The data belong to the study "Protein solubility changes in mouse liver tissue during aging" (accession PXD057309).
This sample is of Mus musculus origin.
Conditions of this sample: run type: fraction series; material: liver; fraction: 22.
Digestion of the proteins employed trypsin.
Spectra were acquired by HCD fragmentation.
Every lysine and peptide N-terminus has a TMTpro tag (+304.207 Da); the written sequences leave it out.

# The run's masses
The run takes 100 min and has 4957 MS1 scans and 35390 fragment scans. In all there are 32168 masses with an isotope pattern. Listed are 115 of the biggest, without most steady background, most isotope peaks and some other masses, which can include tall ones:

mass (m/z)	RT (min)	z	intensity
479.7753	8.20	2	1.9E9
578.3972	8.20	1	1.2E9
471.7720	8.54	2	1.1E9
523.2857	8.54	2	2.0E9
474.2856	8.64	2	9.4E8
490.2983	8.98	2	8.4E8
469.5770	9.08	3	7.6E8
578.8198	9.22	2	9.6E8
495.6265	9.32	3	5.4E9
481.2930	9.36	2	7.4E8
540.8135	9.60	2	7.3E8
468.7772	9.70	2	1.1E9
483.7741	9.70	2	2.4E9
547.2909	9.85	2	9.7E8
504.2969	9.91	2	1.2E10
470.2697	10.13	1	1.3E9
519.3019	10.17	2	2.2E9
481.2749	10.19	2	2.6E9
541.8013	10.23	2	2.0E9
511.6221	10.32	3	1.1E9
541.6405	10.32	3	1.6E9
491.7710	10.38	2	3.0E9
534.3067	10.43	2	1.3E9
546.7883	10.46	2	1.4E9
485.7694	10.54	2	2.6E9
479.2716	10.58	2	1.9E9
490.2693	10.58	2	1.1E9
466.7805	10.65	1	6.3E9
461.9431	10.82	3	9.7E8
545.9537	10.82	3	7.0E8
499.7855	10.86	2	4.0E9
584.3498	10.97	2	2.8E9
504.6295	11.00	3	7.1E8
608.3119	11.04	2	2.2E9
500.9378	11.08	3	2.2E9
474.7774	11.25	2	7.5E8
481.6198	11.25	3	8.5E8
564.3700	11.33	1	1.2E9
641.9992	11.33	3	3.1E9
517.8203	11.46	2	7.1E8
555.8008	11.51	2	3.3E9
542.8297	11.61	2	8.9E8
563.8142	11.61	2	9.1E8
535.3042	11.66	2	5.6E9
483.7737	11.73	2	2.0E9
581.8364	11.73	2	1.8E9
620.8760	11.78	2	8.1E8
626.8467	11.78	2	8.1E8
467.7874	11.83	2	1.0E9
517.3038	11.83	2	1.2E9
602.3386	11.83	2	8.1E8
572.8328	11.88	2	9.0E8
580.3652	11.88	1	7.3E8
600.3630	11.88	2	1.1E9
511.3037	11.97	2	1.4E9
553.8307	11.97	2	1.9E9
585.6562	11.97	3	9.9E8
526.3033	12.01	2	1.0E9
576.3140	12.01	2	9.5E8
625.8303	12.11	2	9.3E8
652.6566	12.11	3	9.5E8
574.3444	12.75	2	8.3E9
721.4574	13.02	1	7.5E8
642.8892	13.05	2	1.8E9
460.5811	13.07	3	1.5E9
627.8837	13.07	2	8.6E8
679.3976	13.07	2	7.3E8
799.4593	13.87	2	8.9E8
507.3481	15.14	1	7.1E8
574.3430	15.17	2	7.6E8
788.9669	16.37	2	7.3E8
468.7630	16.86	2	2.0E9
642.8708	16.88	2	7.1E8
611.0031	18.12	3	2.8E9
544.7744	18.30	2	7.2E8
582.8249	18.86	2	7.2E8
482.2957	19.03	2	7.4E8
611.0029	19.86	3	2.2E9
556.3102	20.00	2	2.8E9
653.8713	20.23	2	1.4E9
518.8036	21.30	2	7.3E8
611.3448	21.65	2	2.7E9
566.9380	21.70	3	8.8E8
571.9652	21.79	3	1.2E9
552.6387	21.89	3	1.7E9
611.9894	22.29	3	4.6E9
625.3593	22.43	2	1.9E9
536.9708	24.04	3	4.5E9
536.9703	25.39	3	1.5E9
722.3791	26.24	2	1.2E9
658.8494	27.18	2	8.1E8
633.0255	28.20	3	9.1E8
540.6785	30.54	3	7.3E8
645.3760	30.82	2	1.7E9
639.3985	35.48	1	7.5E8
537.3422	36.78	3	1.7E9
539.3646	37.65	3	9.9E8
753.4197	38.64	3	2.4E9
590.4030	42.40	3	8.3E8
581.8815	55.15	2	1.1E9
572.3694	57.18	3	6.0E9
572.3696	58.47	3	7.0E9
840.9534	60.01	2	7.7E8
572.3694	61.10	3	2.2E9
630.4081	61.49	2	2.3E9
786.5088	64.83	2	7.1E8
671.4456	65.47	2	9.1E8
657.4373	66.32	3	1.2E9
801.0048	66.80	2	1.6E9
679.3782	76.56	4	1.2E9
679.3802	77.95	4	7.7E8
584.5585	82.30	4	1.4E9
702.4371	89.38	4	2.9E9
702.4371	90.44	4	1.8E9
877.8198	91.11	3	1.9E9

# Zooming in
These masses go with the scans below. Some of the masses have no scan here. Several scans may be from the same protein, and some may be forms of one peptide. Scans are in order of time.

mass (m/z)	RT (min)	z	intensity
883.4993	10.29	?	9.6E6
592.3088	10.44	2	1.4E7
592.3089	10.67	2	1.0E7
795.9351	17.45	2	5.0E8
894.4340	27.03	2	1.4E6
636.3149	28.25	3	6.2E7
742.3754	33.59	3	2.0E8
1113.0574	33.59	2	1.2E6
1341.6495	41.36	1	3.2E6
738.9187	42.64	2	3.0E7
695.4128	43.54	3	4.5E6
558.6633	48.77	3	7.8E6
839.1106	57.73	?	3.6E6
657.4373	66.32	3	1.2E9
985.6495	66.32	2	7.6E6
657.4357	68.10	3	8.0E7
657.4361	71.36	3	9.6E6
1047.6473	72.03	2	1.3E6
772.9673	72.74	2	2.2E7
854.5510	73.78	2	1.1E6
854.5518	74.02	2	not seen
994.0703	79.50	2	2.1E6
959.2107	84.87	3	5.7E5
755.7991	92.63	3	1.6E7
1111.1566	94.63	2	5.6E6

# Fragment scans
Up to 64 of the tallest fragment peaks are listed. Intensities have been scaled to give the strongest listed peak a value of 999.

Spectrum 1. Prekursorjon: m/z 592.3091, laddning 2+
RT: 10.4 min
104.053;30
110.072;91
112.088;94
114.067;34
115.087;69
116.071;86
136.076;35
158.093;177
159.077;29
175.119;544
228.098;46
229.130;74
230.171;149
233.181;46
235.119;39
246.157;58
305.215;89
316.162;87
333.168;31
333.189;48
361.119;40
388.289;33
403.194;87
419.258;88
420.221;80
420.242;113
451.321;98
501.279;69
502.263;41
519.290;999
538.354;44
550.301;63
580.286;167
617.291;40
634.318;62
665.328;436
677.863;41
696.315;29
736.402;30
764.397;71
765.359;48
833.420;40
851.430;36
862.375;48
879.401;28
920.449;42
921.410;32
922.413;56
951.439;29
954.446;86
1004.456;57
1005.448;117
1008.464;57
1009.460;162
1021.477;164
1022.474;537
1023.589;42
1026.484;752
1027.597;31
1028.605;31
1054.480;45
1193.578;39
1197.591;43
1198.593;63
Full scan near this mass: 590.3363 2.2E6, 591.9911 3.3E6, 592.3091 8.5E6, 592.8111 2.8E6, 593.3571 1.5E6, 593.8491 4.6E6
Best match: NMDVSSAR
Reliability: very high
Protein: Guanylate-binding protein 2 (Gbp2, Q9Z0E6)
What each peak is:
175.119: y1
246.157: y2
333.189: y3
420.221: y4
519.290: y5
634.318: y6
765.359: y7
419.258: b1
550.301: b2
665.328: b3
764.397: b4
851.430: b5
158.093: y1-NH3
229.130: y2-NH3
316.162: y3-NH3
403.194: y4-NH3
501.279: y5-H2O
502.263: y5-NH3
617.291: y6-NH3
833.420: b5-H2O
920.449: b6-H2O
736.402: a4
159.077: internal SA
104.053: Imm-M
112.088: Imm-R-NH3
305.215: cleaved tag

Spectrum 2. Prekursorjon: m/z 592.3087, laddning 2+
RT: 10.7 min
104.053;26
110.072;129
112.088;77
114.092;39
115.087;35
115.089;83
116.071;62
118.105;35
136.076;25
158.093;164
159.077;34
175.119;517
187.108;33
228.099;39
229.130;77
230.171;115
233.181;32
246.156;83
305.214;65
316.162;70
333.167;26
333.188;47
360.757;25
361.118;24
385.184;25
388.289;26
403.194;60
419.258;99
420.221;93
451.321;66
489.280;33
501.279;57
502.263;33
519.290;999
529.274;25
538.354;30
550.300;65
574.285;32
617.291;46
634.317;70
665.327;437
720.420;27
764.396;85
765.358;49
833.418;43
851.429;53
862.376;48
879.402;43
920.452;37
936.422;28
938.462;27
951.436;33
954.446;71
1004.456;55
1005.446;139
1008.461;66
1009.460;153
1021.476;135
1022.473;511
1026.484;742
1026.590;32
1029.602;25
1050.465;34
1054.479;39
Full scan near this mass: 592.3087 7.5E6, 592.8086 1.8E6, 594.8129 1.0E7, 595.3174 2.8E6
Same precursor as scan 1 and at about the same time. The peaks in common include scan 1's b5, y1, y2, y3, y4, y5, y6 and y7.
Best match: NMDVSSAR
Reliability: very high
Protein: Guanylate-binding protein 2 (Gbp2, Q9Z0E6)
What each peak is:
175.119: y1
246.156: y2
333.188: y3
420.221: y4
519.290: y5
634.317: y6
765.358: y7
419.258: b1
550.300: b2
665.327: b3
764.396: b4
851.429: b5
938.462: b6
158.093: y1-NH3
229.130: y2-NH3
316.162: y3-NH3
403.194: y4-NH3
501.279: y5-H2O
502.263: y5-NH3
617.291: y6-NH3
833.418: b5-H2O
920.452: b6-H2O
159.077: internal SA
187.108: internal VS
104.053: Imm-M
112.088: Imm-R-NH3
305.214: cleaved tag

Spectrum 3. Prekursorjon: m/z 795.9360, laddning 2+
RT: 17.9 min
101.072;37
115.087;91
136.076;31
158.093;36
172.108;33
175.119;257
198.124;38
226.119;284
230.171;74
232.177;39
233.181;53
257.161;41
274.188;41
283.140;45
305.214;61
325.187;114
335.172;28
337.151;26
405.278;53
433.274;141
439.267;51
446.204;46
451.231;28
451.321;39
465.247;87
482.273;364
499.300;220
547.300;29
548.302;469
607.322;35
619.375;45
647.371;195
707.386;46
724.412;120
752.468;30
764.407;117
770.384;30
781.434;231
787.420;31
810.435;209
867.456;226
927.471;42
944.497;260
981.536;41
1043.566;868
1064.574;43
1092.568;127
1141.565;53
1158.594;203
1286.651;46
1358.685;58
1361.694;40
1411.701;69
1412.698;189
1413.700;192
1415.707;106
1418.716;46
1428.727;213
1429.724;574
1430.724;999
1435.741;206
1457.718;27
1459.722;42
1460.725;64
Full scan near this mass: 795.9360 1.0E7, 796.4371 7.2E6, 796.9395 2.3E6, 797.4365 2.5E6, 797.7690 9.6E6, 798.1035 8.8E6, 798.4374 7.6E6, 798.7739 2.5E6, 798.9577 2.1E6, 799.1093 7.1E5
Best match: QDVYGPQPQVR
Reliability: very high
Protein: Catenin delta-1 (Ctnnd1, P30999)
What each peak is:
175.119: y1
274.188: y2
499.300: y4
724.412: y6
781.434: y7
944.497: y8
1043.566: y9
1158.594: y10
433.274: b1
548.302: b2
647.371: b3
810.435: b4
867.456: b5
1092.568: b7
158.093: y1-NH3
257.161: y2-NH3
482.273: y4-NH3
707.386: y6-NH3
764.407: y7-NH3
927.471: y8-NH3
1141.565: y10-NH3
405.278: a1
619.375: a3
1064.574: a7
787.420: prec-NH3++
198.124: internal PQ-CO
226.119: internal PQ
283.140: internal GPQ
325.187: internal PQV
446.204: internal YGPQ
451.231: internal PQPQ
101.072: Imm-Q
136.076: Imm-Y
305.214: cleaved tag

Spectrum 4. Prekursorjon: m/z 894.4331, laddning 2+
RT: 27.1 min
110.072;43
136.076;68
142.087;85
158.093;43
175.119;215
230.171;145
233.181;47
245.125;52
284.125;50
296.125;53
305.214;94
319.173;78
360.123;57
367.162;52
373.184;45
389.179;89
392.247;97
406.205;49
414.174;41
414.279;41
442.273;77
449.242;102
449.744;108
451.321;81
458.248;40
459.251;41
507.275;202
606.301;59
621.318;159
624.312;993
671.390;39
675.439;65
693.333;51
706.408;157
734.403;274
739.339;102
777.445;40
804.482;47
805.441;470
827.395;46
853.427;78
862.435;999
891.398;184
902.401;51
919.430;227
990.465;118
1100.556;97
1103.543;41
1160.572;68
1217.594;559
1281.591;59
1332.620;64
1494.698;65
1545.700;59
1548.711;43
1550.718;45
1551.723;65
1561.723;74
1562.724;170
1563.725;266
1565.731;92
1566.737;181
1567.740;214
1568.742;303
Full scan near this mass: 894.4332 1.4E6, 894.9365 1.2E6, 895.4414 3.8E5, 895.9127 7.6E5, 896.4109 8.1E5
Best match: SDGGLAPM[Oxidation]DAFSGSR
Reliability: very high
Protein: 5-oxoprolinase (Oplah, Q8K010)
What each peak is:
175.119: y1
319.173: y3
406.205: y4
624.312: y6
739.339: y7
1281.591: y13
392.247: b1
507.275: b2
621.318: b4
734.403: b5
805.441: b6
158.093: y1-NH3
245.125: y2-NH3
389.179: y4-NH3
606.301: y6-H2O
919.430: y9-CH4SO
990.465: y10-CH4SO
1160.572: y12-CH4SO
1217.594: y13-CH4SO
1332.620: y14-CH4SO
1100.556: b9-CH4SO
706.408: a5
777.445: a6
862.435: prec-CH4SO++
360.123: internal PM[Oxidation]D
305.214: cleaved tag

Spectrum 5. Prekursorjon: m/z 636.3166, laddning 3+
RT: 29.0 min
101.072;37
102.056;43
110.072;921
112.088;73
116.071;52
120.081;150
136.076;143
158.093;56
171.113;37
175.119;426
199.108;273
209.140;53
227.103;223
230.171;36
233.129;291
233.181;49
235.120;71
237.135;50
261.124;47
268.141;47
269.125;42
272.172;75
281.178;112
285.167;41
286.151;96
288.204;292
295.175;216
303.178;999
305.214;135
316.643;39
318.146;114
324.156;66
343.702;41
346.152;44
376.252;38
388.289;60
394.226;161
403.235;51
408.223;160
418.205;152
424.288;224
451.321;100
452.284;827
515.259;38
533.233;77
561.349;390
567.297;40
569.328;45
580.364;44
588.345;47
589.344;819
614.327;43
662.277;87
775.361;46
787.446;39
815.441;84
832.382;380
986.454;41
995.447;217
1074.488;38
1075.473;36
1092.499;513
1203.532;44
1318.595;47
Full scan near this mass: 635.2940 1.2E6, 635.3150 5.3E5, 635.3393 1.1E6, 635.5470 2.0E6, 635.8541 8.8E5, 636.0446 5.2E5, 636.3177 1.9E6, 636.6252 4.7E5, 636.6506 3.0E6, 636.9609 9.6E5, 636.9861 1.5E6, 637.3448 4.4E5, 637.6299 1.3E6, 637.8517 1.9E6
Best match: FHPEPYGLEDDQR
Reliability: very high
Protein: Catenin delta-1 (Ctnnd1, P30999)
What each peak is:
175.119: y1
303.178: y2
418.205: y3
533.233: y4
662.277: y5
775.361: y6
832.382: y7
995.447: y8
1092.499: y9
1318.595: y11
452.284: b1
589.344: b2
295.175: b2++
343.702: b3++
815.441: b4
408.223: b4++
158.093: y1-NH3
285.167: y2-H2O
286.151: y2-NH3
1074.488: y9-H2O
1075.473: y9-NH3
1203.532: y10-H2O
614.327: b8-H2O++
424.288: a1
561.349: a2
787.446: a4
171.113: internal GL
199.108: internal PE-CO
227.103: internal PE
233.129: internal PY-CO
235.120: internal HP
261.124: internal PY
318.146: internal PYG
324.156: internal PEP
101.072: Imm-Q
102.056: Imm-E
110.072: Imm-H
112.088: Imm-R-NH3
120.081: Imm-F
136.076: Imm-Y
305.214: cleaved tag

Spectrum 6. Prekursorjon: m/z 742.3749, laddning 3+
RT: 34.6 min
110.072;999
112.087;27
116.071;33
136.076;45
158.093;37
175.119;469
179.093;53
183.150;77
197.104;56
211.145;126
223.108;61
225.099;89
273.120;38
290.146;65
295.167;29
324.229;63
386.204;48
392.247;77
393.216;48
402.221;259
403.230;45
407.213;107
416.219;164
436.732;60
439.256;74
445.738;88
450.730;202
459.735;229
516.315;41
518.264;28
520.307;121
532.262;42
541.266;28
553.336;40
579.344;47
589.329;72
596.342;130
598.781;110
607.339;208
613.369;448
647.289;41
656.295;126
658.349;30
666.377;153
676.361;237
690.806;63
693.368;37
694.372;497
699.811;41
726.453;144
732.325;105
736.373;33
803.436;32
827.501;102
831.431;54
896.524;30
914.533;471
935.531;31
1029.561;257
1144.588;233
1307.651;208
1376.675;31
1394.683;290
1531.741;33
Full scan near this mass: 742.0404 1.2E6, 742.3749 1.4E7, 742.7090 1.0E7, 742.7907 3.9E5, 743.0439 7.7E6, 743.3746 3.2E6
Best match: SQSSHSYDDSTLPLIDR
Reliability: very high
Protein: Catenin delta-1 (Ctnnd1, P30999)
What each peak is:
175.119: y1
290.146: y2
403.230: y3
516.315: y4
613.369: y5
726.453: y6
827.501: y7
914.533: y8
1029.561: y9
1144.588: y10
1307.651: y11
1394.683: y12
1531.741: y13
392.247: b1
520.307: b2
607.339: b3
694.372: b4
831.431: b5
416.219: b5++
459.735: b6++
541.266: b7++
598.781: b8++
656.295: b9++
699.811: b10++
158.093: y1-NH3
273.120: y2-NH3
386.204: y3-NH3
596.342: y5-NH3
896.524: y8-H2O
1376.675: y12-H2O
589.329: b3-H2O
676.361: b4-H2O
407.213: b5-H2O++
450.730: b6-H2O++
532.262: b7-H2O++
647.289: b9-H2O++
690.806: b10-H2O++
579.344: a3
666.377: a4
803.436: a5
736.373: prec-H2O+++
183.150: internal LP-CO
197.104: internal SH-CO
211.145: internal LP
225.099: internal SH
324.229: internal LPL
439.256: internal PLID
110.072: Imm-H
112.087: Imm-R-NH3
136.076: Imm-Y

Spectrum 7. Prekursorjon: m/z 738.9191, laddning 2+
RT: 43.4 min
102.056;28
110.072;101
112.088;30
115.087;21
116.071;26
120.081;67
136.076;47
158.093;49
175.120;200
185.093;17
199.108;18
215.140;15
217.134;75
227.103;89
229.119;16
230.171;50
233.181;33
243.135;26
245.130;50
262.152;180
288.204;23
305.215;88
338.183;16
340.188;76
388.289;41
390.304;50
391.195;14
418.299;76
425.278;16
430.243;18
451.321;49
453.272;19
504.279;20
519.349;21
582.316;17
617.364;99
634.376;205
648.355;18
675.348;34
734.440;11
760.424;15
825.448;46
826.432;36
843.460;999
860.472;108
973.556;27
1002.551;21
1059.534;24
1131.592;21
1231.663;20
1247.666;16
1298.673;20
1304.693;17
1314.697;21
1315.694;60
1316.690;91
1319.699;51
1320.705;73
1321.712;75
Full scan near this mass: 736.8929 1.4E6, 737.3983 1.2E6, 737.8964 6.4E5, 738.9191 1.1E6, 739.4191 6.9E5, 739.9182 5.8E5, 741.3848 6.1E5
Best match: ITDPEILESR
Reliability: very high
Protein: 5-oxoprolinase (Oplah, Q8K010)
What each peak is:
175.120: y1
262.152: y2
391.195: y3
504.279: y4
617.364: y5
843.460: y7
1059.534: y9
418.299: b1
519.349: b2
634.376: b3
860.472: b5
973.556: b6
158.093: y1-NH3
825.448: y7-H2O
826.432: y7-NH3
390.304: a1
199.108: internal PE-CO
215.140: internal EI-CO
227.103: internal PE
243.135: internal EI
340.188: internal PEI
453.272: internal PEIL
582.316: internal PEILE
102.056: Imm-E
112.088: Imm-R-NH3
305.215: cleaved tag

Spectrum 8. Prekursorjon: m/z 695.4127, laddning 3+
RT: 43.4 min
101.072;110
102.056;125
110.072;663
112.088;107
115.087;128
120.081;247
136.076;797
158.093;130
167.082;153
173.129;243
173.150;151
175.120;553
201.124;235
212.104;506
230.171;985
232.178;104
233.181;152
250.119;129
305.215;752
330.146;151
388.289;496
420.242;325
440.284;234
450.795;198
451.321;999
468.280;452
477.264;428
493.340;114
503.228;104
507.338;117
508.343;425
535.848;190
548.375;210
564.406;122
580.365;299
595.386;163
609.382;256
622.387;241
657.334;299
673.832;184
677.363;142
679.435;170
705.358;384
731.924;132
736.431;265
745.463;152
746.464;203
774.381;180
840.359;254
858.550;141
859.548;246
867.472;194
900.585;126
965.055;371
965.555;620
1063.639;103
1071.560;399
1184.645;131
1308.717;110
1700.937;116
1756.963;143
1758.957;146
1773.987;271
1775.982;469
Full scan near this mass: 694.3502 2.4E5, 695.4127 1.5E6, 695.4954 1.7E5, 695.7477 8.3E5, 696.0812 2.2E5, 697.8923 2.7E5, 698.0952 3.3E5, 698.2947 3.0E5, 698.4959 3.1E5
Best match: YKIGFMNNGK
Reliability: very high
Protein: Aldehyde oxidase 3 (Aox3, G3X982)
What each peak is:
451.321: y1
508.343: y2
622.387: y3
736.431: y4
867.472: y5
1071.560: y7
1184.645: y8
468.280: b1
900.585: b2
450.795: b2++
507.338: b3++
535.848: b4++
609.382: b5++
731.924: b7++
440.284: a1
120.081: Imm-F
136.076: Imm-Y
305.215: cleaved tag

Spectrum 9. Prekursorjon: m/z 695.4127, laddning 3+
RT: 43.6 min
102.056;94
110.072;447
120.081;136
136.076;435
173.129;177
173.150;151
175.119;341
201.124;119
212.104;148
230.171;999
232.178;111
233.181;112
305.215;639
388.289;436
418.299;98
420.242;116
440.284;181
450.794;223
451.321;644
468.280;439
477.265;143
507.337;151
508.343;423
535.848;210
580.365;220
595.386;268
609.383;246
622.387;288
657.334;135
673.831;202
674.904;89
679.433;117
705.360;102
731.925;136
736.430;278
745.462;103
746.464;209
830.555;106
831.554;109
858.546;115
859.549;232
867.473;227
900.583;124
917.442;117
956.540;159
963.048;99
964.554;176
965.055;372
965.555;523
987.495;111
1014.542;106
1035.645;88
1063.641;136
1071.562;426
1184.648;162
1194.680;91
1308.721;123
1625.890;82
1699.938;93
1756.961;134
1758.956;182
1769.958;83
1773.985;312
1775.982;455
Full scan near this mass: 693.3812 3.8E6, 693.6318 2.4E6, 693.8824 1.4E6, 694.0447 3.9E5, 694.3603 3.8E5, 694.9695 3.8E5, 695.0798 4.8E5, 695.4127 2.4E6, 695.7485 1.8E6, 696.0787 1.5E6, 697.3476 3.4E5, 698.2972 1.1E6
Same precursor as scan 8 and at about the same time. Shared peaks include scan 8's b7++, y1, y2, y3, y4, y5, y7 and y8.
Best match: YKIGFMNNGK
Reliability: very high
Protein: Aldehyde oxidase 3 (Aox3, G3X982)
What each peak is:
451.321: y1
508.343: y2
622.387: y3
736.430: y4
867.473: y5
1014.542: y6
1071.562: y7
1184.648: y8
468.280: b1
900.583: b2
450.794: b2++
507.337: b3++
535.848: b4++
609.383: b5++
674.904: b6++
731.925: b7++
440.284: a1
120.081: Imm-F
136.076: Imm-Y
305.215: cleaved tag

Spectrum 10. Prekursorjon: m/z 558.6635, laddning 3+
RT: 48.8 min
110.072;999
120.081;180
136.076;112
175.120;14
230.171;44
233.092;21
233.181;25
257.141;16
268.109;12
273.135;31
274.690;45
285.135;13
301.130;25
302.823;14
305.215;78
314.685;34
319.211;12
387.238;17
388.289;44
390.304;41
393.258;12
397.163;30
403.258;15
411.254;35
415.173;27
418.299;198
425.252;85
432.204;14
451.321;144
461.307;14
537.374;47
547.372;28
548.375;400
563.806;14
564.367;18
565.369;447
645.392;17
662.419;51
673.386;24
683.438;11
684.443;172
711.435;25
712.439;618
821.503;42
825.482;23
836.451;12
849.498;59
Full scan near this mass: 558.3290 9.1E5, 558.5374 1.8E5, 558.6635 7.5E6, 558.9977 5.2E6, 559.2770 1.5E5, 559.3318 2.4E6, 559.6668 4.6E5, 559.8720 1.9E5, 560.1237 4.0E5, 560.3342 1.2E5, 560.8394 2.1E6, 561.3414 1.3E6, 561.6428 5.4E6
Best match: LFFHYNPK
Reliability: very high
Protein: Insulin receptor (Insr, P15208)
What each peak is:
451.321: y1
548.375: y2
274.690: y2++
662.419: y3
825.482: y4
418.299: b1
565.369: b2
712.439: b3
849.498: b4
425.252: b4++
563.806: b6++
645.392: y3-NH3
390.304: a1
537.374: a2
684.443: a3
821.503: a4
257.141: internal FH-CO
273.135: internal HY-CO
285.135: internal FH
301.130: internal HY
415.173: internal HYN
432.204: internal FFH
110.072: Imm-H
120.081: Imm-F
136.076: Imm-Y
305.215: cleaved tag

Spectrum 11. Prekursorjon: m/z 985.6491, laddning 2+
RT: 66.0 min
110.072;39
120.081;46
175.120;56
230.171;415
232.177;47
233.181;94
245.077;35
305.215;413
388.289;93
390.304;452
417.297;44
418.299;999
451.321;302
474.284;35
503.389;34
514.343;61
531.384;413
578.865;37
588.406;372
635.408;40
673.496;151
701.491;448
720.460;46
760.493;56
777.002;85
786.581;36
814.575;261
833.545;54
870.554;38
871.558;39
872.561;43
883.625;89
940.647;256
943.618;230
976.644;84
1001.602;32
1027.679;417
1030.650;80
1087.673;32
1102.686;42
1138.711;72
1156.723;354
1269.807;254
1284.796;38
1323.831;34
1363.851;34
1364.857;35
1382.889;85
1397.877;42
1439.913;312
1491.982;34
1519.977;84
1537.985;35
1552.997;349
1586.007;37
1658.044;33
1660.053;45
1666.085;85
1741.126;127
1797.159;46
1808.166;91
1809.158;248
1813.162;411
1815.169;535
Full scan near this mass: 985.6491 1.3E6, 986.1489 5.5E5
Best match: ILGLIESGKK
Reliability: very high
Protein: Aldehyde dehydrogenase, cytosolic 1 (Aldh1a7, O35945)
What each peak is:
451.321: y1
883.625: y2
940.647: y3
1027.679: y4
1156.723: y5
578.865: y5++
1269.807: y6
635.408: y6++
1382.889: y7
1439.913: y8
720.460: y8++
1552.997: y9
777.002: y9++
418.299: b1
531.384: b2
588.406: b3
701.491: b4
814.575: b5
943.618: b6
1030.650: b7
1087.673: b8
1519.977: b9
760.493: b9++
1138.711: y5-H2O
390.304: a1
503.389: a2
673.496: a4
786.581: a5
1491.982: a9
976.644: prec-H2O++
305.215: cleaved tag

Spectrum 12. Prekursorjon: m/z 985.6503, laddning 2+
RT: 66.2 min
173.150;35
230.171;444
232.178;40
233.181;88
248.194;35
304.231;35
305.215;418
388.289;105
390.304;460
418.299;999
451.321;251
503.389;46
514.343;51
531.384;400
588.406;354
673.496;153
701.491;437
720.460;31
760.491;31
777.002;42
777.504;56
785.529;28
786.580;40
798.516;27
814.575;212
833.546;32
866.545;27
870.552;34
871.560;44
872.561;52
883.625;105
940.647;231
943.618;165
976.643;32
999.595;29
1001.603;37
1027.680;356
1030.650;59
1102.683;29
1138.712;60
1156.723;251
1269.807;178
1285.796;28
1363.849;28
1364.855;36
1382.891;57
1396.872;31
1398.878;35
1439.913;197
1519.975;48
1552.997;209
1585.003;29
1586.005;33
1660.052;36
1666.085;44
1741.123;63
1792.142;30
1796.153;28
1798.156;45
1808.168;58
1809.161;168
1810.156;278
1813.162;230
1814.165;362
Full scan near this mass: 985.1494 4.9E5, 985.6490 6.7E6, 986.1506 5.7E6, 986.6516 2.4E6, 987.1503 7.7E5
The same precursor as scan 11 and at about the same time. The peaks in common include that scan's y4, y5, y6, y7, y8, y8++, y9 and y9++.
Best match: ILGLIESGKK
Reliability: very high
Protein: Aldehyde dehydrogenase, cytosolic 1 (Aldh1a7, O35945)
What each peak is:
451.321: y1
883.625: y2
940.647: y3
1027.680: y4
1156.723: y5
1269.807: y6
1382.891: y7
1439.913: y8
720.460: y8++
1552.997: y9
777.002: y9++
418.299: b1
531.384: b2
588.406: b3
701.491: b4
814.575: b5
943.618: b6
1030.650: b7
1519.975: b9
760.491: b9++
1138.712: y5-H2O
390.304: a1
503.389: a2
673.496: a4
786.580: a5
976.643: prec-H2O++
305.215: cleaved tag
777.504: y9++ iso1

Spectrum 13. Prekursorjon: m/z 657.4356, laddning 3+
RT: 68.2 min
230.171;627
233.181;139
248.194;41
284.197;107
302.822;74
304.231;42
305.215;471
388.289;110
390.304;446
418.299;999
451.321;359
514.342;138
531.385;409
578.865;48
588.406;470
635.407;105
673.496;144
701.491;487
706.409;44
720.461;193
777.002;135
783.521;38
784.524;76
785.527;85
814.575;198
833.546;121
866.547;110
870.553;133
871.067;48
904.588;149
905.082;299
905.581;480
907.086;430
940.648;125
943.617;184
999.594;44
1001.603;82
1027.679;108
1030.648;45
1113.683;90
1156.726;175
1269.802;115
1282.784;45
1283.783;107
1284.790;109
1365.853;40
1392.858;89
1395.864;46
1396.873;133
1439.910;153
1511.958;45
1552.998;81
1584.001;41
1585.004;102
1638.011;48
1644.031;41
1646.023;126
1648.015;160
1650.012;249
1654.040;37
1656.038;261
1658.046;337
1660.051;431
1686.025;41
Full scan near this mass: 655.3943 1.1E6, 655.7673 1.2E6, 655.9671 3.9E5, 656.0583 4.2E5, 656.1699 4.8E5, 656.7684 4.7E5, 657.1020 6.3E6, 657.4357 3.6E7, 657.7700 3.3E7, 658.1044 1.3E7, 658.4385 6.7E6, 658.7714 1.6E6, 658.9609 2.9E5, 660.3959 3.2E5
Same neutral mass as scan 12, in a different charge state, but 2 min later. Shared peaks include scan 12's y3, y4, y5, y6, y8, y8++, y9 and y9++.
Best match: ILGLIESGKK
Reliability: very high
Protein: Aldehyde dehydrogenase, cytosolic 1 (Aldh1a7, O35945)
What each peak is:
451.321: y1
940.648: y3
1027.679: y4
514.342: y4++
1156.726: y5
578.865: y5++
1269.802: y6
635.407: y6++
1439.910: y8
720.461: y8++
1552.998: y9
777.002: y9++
418.299: b1
531.385: b2
588.406: b3
701.491: b4
814.575: b5
943.617: b6
1030.648: b7
1365.853: y7-NH3
390.304: a1
673.496: a4
284.197: internal LGL
706.409: internal ESGK
305.215: cleaved tag

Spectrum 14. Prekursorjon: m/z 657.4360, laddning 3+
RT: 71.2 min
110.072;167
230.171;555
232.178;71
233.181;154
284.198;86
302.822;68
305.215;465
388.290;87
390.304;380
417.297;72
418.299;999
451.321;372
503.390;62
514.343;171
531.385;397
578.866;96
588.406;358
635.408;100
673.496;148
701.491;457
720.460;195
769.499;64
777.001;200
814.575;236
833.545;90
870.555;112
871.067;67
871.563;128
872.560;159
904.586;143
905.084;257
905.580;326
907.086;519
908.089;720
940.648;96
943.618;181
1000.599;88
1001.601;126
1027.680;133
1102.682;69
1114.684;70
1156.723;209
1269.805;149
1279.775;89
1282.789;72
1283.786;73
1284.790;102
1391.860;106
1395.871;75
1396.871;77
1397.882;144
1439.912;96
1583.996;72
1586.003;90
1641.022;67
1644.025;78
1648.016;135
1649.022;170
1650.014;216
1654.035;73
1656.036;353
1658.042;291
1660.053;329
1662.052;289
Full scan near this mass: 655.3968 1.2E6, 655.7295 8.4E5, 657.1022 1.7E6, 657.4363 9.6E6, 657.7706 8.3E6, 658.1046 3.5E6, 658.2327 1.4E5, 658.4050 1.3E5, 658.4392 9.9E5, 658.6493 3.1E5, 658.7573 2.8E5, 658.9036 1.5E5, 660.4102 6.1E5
The same neutral mass as scan 12, at another charge, but 5 min later. Recurring here: scan 12's y1, y3, y4, y5, y6, y8, y8++ and y9++.
Best match: ILGLIESGKK
Reliability: very high
Protein: Aldehyde dehydrogenase, cytosolic 1 (Aldh1a7, O35945)
What each peak is:
451.321: y1
940.648: y3
1027.680: y4
514.343: y4++
1156.723: y5
578.866: y5++
1269.805: y6
635.408: y6++
1439.912: y8
720.460: y8++
777.001: y9++
418.299: b1
531.385: b2
588.406: b3
701.491: b4
814.575: b5
943.618: b6
390.304: a1
503.390: a2
673.496: a4
284.198: internal LGL
305.215: cleaved tag

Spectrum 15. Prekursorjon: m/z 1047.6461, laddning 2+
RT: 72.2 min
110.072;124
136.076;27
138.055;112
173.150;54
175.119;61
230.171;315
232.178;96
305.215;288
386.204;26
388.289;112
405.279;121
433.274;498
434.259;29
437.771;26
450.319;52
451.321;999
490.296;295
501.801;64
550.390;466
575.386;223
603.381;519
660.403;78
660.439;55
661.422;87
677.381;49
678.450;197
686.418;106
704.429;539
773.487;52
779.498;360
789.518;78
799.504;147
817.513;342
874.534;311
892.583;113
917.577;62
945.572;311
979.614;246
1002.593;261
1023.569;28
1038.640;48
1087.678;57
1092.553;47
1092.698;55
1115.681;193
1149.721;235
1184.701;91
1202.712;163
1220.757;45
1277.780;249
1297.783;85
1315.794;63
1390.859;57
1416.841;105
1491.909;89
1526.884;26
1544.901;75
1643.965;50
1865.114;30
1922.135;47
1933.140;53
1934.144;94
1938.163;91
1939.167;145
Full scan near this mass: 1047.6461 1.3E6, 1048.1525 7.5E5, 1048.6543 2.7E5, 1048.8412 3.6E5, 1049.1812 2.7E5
Best match: QGLTLGAGLSLTQVK
Reliability: very high
Protein: Aldehyde oxidase 3 (Aox3, G3X982)
What each peak is:
451.321: y1
550.390: y2
678.450: y3
779.498: y4
892.583: y5
979.614: y6
1092.698: y7
1149.721: y8
1220.757: y9
1277.780: y10
1390.859: y11
1491.909: y12
433.274: b1
490.296: b2
603.381: b3
704.429: b4
817.513: b5
874.534: b6
945.572: b7
1002.593: b8
1115.681: b9
1202.712: b10
1315.794: b11
1416.841: b12
1544.901: b13
1643.965: b14
660.439: y3-H2O
661.422: y3-NH3
686.418: b4-H2O
799.504: b5-H2O
1184.701: b10-H2O
1297.783: b11-H2O
1526.884: b13-H2O
405.279: a1
575.386: a3
789.518: a5
917.577: a7
1087.678: a9
1038.640: prec-H2O++
305.215: cleaved tag

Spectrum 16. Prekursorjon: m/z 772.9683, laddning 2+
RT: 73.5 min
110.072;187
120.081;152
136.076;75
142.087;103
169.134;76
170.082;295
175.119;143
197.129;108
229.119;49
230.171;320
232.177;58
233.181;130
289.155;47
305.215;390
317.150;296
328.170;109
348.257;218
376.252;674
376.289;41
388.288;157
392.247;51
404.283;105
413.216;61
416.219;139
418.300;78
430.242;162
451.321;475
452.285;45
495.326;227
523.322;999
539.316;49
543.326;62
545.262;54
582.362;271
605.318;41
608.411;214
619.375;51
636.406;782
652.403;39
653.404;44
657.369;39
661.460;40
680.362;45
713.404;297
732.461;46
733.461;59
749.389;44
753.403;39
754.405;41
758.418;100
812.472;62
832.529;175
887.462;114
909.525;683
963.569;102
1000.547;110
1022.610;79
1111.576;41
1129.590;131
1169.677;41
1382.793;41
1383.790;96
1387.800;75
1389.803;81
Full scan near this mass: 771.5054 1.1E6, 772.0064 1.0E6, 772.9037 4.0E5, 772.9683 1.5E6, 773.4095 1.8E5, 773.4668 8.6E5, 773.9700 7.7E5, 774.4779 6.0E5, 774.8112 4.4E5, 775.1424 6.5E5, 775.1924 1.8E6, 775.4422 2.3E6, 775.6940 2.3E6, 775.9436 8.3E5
Best match: AFLPVMMK
Reliability: very high
Protein: Estradiol 17-beta-dehydrogenase 11 (Hsd17b11, Q9EQ06)
What each peak is:
451.321: y1
582.362: y2
713.404: y3
812.472: y4
909.525: y5
1022.610: y6
1169.677: y7
376.252: b1
523.322: b2
636.406: b3
733.461: b4
832.529: b5
963.569: b6
348.257: a1
495.326: a2
608.411: a3
169.134: internal PV-CO
197.129: internal PV
328.170: internal PVM
120.081: Imm-F
305.215: cleaved tag

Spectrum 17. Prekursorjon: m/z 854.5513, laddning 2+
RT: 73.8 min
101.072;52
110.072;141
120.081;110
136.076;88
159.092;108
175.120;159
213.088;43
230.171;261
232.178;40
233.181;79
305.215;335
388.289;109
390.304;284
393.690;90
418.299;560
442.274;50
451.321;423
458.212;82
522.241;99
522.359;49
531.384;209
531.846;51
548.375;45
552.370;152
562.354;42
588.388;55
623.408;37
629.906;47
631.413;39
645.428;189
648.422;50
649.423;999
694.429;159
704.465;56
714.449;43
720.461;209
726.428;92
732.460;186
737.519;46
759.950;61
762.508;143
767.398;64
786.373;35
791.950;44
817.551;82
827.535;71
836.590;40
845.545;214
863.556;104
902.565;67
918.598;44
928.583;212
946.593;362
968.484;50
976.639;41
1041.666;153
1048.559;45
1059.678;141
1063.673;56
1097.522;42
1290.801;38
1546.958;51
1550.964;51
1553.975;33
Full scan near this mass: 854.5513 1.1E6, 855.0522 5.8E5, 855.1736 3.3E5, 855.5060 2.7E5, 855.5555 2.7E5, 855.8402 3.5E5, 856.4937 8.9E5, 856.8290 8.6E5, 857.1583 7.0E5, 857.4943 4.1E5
Best match: ILNSLTLPTK
Reliability: very high
Protein: Rapamycin-insensitive companion of mTOR (Rictor, Q6QI06)
What each peak is:
451.321: y1
552.370: y2
649.423: y3
762.508: y4
863.556: y5
976.639: y6
1063.673: y7
1290.801: y9
418.299: b1
531.384: b2
645.428: b3
732.460: b4
845.545: b5
946.593: b6
1059.678: b7
631.413: y3-H2O
714.449: b4-H2O
827.535: b5-H2O
928.583: b6-H2O
1041.666: b7-H2O
390.304: a1
704.465: a4
817.551: a5
918.598: a6
305.215: cleaved tag

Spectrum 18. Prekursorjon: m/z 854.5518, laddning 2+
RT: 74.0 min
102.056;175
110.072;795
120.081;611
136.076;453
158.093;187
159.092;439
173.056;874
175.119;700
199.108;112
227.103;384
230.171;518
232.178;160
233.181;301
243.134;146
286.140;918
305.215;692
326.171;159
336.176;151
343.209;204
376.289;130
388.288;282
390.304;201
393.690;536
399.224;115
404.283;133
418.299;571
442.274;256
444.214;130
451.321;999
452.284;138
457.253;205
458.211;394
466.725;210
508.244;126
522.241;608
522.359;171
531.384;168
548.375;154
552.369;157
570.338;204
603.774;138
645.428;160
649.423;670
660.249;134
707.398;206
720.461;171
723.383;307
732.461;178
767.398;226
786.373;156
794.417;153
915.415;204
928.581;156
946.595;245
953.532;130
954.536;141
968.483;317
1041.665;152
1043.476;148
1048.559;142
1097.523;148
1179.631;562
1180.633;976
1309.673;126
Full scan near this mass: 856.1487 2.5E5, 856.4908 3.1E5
Same precursor as scan 17 and at about the same time. Shared peaks include scan 17's b1, b2, b3, b4, b6, y1, y2 and y3.
Best match: ILNSLTLPTK
Reliability: very high
Protein: Rapamycin-insensitive companion of mTOR (Rictor, Q6QI06)
What each peak is:
451.321: y1
552.369: y2
649.423: y3
418.299: b1
531.384: b2
645.428: b3
732.461: b4
946.595: b6
928.581: b6-H2O
1041.665: b7-H2O
390.304: a1
305.215: cleaved tag

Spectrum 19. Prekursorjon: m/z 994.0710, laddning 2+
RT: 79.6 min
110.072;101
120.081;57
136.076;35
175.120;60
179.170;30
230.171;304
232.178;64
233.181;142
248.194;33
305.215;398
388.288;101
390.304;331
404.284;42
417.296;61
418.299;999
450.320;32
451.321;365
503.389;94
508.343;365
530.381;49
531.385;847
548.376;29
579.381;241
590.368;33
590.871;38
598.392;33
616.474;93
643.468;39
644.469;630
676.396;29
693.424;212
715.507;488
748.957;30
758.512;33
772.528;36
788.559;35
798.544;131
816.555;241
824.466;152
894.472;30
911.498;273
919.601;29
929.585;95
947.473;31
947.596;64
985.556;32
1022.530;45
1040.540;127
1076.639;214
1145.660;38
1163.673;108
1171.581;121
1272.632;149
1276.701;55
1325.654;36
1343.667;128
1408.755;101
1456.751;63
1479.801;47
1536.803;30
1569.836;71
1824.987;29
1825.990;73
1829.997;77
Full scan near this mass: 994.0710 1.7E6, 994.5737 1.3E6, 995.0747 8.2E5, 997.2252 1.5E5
Best match: LLLATMESMNAGK
Reliability: very high
Protein: Aldehyde dehydrogenase, cytosolic 1 (Aldh1a7, O35945)
What each peak is:
451.321: y1
508.343: y2
579.381: y3
693.424: y4
824.466: y5
911.498: y6
1040.540: y7
1171.581: y8
1272.632: y9
1343.667: y10
1456.751: y11
1569.836: y12
418.299: b1
531.385: b2
644.469: b3
715.507: b4
816.555: b5
947.596: b6
1076.639: b7
1163.673: b8
1408.755: b10
1479.801: b11
1536.803: b12
676.396: y4-NH3
894.472: y6-NH3
1022.530: y7-H2O
1325.654: y10-H2O
798.544: b5-H2O
929.585: b6-H2O
1145.660: b8-H2O
1276.701: b9-H2O
390.304: a1
503.389: a2
616.474: a3
788.559: a5
919.601: a6
985.556: prec-NH3++
305.215: cleaved tag

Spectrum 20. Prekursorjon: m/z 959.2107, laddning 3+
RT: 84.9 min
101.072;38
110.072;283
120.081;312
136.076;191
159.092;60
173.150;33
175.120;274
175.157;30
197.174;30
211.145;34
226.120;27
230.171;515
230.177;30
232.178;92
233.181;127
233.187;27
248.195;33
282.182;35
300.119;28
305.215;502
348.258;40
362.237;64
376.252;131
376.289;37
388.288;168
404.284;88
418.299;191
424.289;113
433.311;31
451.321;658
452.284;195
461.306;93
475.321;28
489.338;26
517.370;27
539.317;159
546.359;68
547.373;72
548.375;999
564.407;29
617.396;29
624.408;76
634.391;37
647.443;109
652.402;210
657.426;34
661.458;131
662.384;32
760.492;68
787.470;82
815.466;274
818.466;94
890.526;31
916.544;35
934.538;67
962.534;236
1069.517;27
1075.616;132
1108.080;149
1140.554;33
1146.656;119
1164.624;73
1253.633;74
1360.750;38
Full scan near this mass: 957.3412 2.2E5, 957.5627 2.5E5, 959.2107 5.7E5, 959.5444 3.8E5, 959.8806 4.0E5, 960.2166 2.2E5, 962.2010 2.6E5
Best match: FSLYFLAYEDKNDIPK
Reliability: very high
Protein: Lactoylglutathione lyase (Glo1, Q9CPU0)
What each peak is:
451.321: y1
548.375: y2
661.458: y3
890.526: y5
452.284: b1
539.317: b2
652.402: b3
815.466: b4
962.534: b5
1075.616: b6
1146.656: b7
1108.080: b13++
1164.624: b14++
433.311: y1-H2O
634.391: b3-H2O
424.289: a1
624.408: a3
787.470: a4
934.538: a5
211.145: internal IP
662.384: internal DKN
120.081: Imm-F
136.076: Imm-Y
305.215: cleaved tag

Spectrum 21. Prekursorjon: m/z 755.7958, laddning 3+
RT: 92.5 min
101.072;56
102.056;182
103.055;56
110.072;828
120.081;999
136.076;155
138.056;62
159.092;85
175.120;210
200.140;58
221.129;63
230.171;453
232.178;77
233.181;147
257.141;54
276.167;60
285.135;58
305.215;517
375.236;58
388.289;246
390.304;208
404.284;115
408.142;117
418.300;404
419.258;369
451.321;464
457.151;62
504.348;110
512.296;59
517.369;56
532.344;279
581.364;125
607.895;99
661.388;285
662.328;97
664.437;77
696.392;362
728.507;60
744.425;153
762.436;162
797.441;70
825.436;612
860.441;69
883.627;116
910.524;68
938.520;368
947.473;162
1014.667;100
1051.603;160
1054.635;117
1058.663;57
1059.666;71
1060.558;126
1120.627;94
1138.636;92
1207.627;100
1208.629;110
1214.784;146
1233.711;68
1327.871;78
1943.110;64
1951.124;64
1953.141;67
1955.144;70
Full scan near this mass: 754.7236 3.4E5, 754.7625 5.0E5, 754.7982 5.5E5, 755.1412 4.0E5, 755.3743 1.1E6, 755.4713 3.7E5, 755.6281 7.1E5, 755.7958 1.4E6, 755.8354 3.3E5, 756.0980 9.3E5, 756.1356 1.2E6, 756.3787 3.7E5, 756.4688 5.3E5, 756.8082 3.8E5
Best match: LYDEIISLMKK
Reliability: very high
Protein: Lysosomal acid lipase/cholesteryl ester hydrolase (Lipa, Q9Z0M5)
What each peak is:
451.321: y1
883.627: y2
1014.667: y3
1214.784: y5
607.895: y5++
1327.871: y6
664.437: y6++
418.300: b1
581.364: b2
696.392: b3
825.436: b4
938.520: b5
1051.603: b6
1138.636: b7
1120.627: b7-H2O
1233.711: b8-H2O
390.304: a1
797.441: a4
910.524: a5
408.142: internal YDE
102.056: Imm-E
136.076: Imm-Y
305.215: cleaved tag

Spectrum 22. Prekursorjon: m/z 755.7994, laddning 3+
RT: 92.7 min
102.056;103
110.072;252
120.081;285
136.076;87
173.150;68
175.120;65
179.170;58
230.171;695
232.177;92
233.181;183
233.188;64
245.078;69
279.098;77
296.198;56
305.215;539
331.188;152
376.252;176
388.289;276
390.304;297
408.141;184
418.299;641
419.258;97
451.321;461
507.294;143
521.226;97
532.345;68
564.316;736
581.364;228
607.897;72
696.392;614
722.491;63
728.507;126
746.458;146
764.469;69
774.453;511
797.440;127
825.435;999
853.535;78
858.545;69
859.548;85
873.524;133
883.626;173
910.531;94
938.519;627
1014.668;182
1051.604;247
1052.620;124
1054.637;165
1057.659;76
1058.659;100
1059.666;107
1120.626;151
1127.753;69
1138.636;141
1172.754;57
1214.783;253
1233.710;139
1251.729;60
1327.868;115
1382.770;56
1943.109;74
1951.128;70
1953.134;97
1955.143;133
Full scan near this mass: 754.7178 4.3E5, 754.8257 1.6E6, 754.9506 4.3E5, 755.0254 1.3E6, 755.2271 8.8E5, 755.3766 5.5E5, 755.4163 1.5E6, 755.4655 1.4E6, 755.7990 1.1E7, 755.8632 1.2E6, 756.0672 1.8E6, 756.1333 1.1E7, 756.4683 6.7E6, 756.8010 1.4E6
Same precursor as scan 21 and at about the same time. Shared peaks include scan 21's b6, b7, y1, y2, y3, y5, y5++ and y6.
Best match: LYDEIISLMKK
Reliability: very high
Protein: Lysosomal acid lipase/cholesteryl ester hydrolase (Lipa, Q9Z0M5)
What each peak is:
451.321: y1
883.626: y2
1014.668: y3
1127.753: y4
1214.783: y5
607.897: y5++
1327.868: y6
418.299: b1
581.364: b2
696.392: b3
825.435: b4
938.519: b5
1051.604: b6
1138.636: b7
1251.729: b8
1382.770: b9
1120.626: b7-H2O
1233.710: b8-H2O
390.304: a1
797.440: a4
910.531: a5
245.078: internal DE
279.098: internal YD
408.141: internal YDE
521.226: internal YDEI
764.469: internal SLMK
102.056: Imm-E
136.076: Imm-Y
305.215: cleaved tag

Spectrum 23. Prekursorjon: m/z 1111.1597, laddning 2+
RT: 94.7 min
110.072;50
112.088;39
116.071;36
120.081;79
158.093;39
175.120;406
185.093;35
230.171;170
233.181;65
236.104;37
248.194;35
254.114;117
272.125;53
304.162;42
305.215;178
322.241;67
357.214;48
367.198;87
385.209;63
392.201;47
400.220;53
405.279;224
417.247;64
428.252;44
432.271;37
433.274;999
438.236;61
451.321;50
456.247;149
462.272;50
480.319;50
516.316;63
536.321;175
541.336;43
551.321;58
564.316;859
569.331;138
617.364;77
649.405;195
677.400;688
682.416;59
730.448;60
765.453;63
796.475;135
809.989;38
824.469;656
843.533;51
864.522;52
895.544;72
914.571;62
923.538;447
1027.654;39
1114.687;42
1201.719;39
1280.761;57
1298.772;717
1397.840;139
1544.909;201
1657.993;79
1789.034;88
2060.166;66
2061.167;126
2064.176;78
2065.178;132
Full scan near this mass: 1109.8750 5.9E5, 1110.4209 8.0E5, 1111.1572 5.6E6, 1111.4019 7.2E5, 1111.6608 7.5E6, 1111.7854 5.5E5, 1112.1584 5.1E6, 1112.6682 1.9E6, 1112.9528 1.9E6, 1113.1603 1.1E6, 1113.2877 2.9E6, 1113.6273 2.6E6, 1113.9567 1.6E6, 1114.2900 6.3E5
Best match: QMIFVPSSIALLTVLER
Reliability: very high
Protein: Estradiol 17-beta-dehydrogenase 11 (Hsd17b11, Q9EQ06)
What each peak is:
175.120: y1
304.162: y2
417.247: y3
516.316: y4
617.364: y5
730.448: y6
843.533: y7
914.571: y8
1027.654: y9
1114.687: y10
1201.719: y11
1298.772: y12
1397.840: y13
1544.909: y14
1657.993: y15
1789.034: y16
433.274: b1
564.316: b2
677.400: b3
824.469: b4
923.538: b5
158.093: y1-NH3
400.220: y3-NH3
1280.761: y12-H2O
405.279: a1
536.321: a2
649.405: a3
796.475: a4
895.544: a5
185.093: internal PS
254.114: internal PSS-H2O
272.125: internal PSS
385.209: internal PSSI
392.201: internal MIF
456.247: internal PSSIA
569.331: internal PSSIAL
112.088: Imm-R-NH3
120.081: Imm-F
305.215: cleaved tag

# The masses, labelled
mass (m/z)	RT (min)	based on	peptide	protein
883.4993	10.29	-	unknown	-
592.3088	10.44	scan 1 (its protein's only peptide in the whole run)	NMDVSSAR	Gbp2 (rests on one peptide)
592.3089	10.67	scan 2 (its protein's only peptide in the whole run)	NMDVSSAR	Gbp2 (rests on one peptide)
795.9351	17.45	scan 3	QDVYGPQPQVR	Ctnnd1
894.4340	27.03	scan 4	SDGGLAPM[Oxidation]DAFSGSR	Oplah
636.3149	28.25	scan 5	FHPEPYGLEDDQR	Ctnnd1
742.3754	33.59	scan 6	SQSSHSYDDSTLPLIDR	Ctnnd1
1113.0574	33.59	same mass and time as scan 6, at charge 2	SQSSHSYDDSTLPLIDR	Ctnnd1
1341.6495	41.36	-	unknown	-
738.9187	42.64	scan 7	ITDPEILESR	Oplah
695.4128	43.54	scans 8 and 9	YKIGFMNNGK	Aox3
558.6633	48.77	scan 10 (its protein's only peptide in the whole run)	LFFHYNPK	Insr (rests on one peptide)
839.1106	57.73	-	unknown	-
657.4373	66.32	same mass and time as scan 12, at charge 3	ILGLIESGKK	Aldh1a7
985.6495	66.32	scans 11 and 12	ILGLIESGKK	Aldh1a7
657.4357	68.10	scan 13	ILGLIESGKK	Aldh1a7
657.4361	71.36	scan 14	ILGLIESGKK	Aldh1a7
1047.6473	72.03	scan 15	QGLTLGAGLSLTQVK	Aox3
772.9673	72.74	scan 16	AFLPVMMK	Hsd17b11
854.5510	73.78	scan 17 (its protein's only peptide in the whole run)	ILNSLTLPTK	Rictor (rests on one peptide)
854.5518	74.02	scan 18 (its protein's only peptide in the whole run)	ILNSLTLPTK	Rictor (rests on one peptide)
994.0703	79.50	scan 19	LLLATMESMNAGK	Aldh1a7
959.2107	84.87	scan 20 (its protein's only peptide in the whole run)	FSLYFLAYEDKNDIPK	Glo1 (rests on one peptide)
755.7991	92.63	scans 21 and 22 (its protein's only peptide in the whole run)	LYDEIISLMKK	Lipa (rests on one peptide)
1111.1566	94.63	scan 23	QMIFVPSSIALLTVLER	Hsd17b11

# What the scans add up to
- Scans 3, 5 and 6: 3 peptides of Catenin delta-1 (Ctnnd1, P30999). These scans cover residues 254-264, 275-287 and 859-875 of its 938 residues.
- Scans 4 and 7: 2 peptides of 5-oxoprolinase (Oplah, Q8K010). These scans cover residues 270-284 and 1145-1154 of its 1288 residues.
- Scans 8, 9 and 15: 2 peptides of Aldehyde oxidase 3 (Aox3, G3X982). These scans cover residues 302-316 and 851-860 of its 1335 residues.
- Scans 11, 12, 13, 14 and 19: 2 peptides of Aldehyde dehydrogenase, cytosolic 1 (Aldh1a7, O35945). These scans cover residues 101-113 and 354-363 of its 501 residues.
- Scans 16 and 23: 2 peptides of Estradiol 17-beta-dehydrogenase 11 (Hsd17b11, Q9EQ06). These scans cover residues 154-161 and 255-271 of its 298 residues.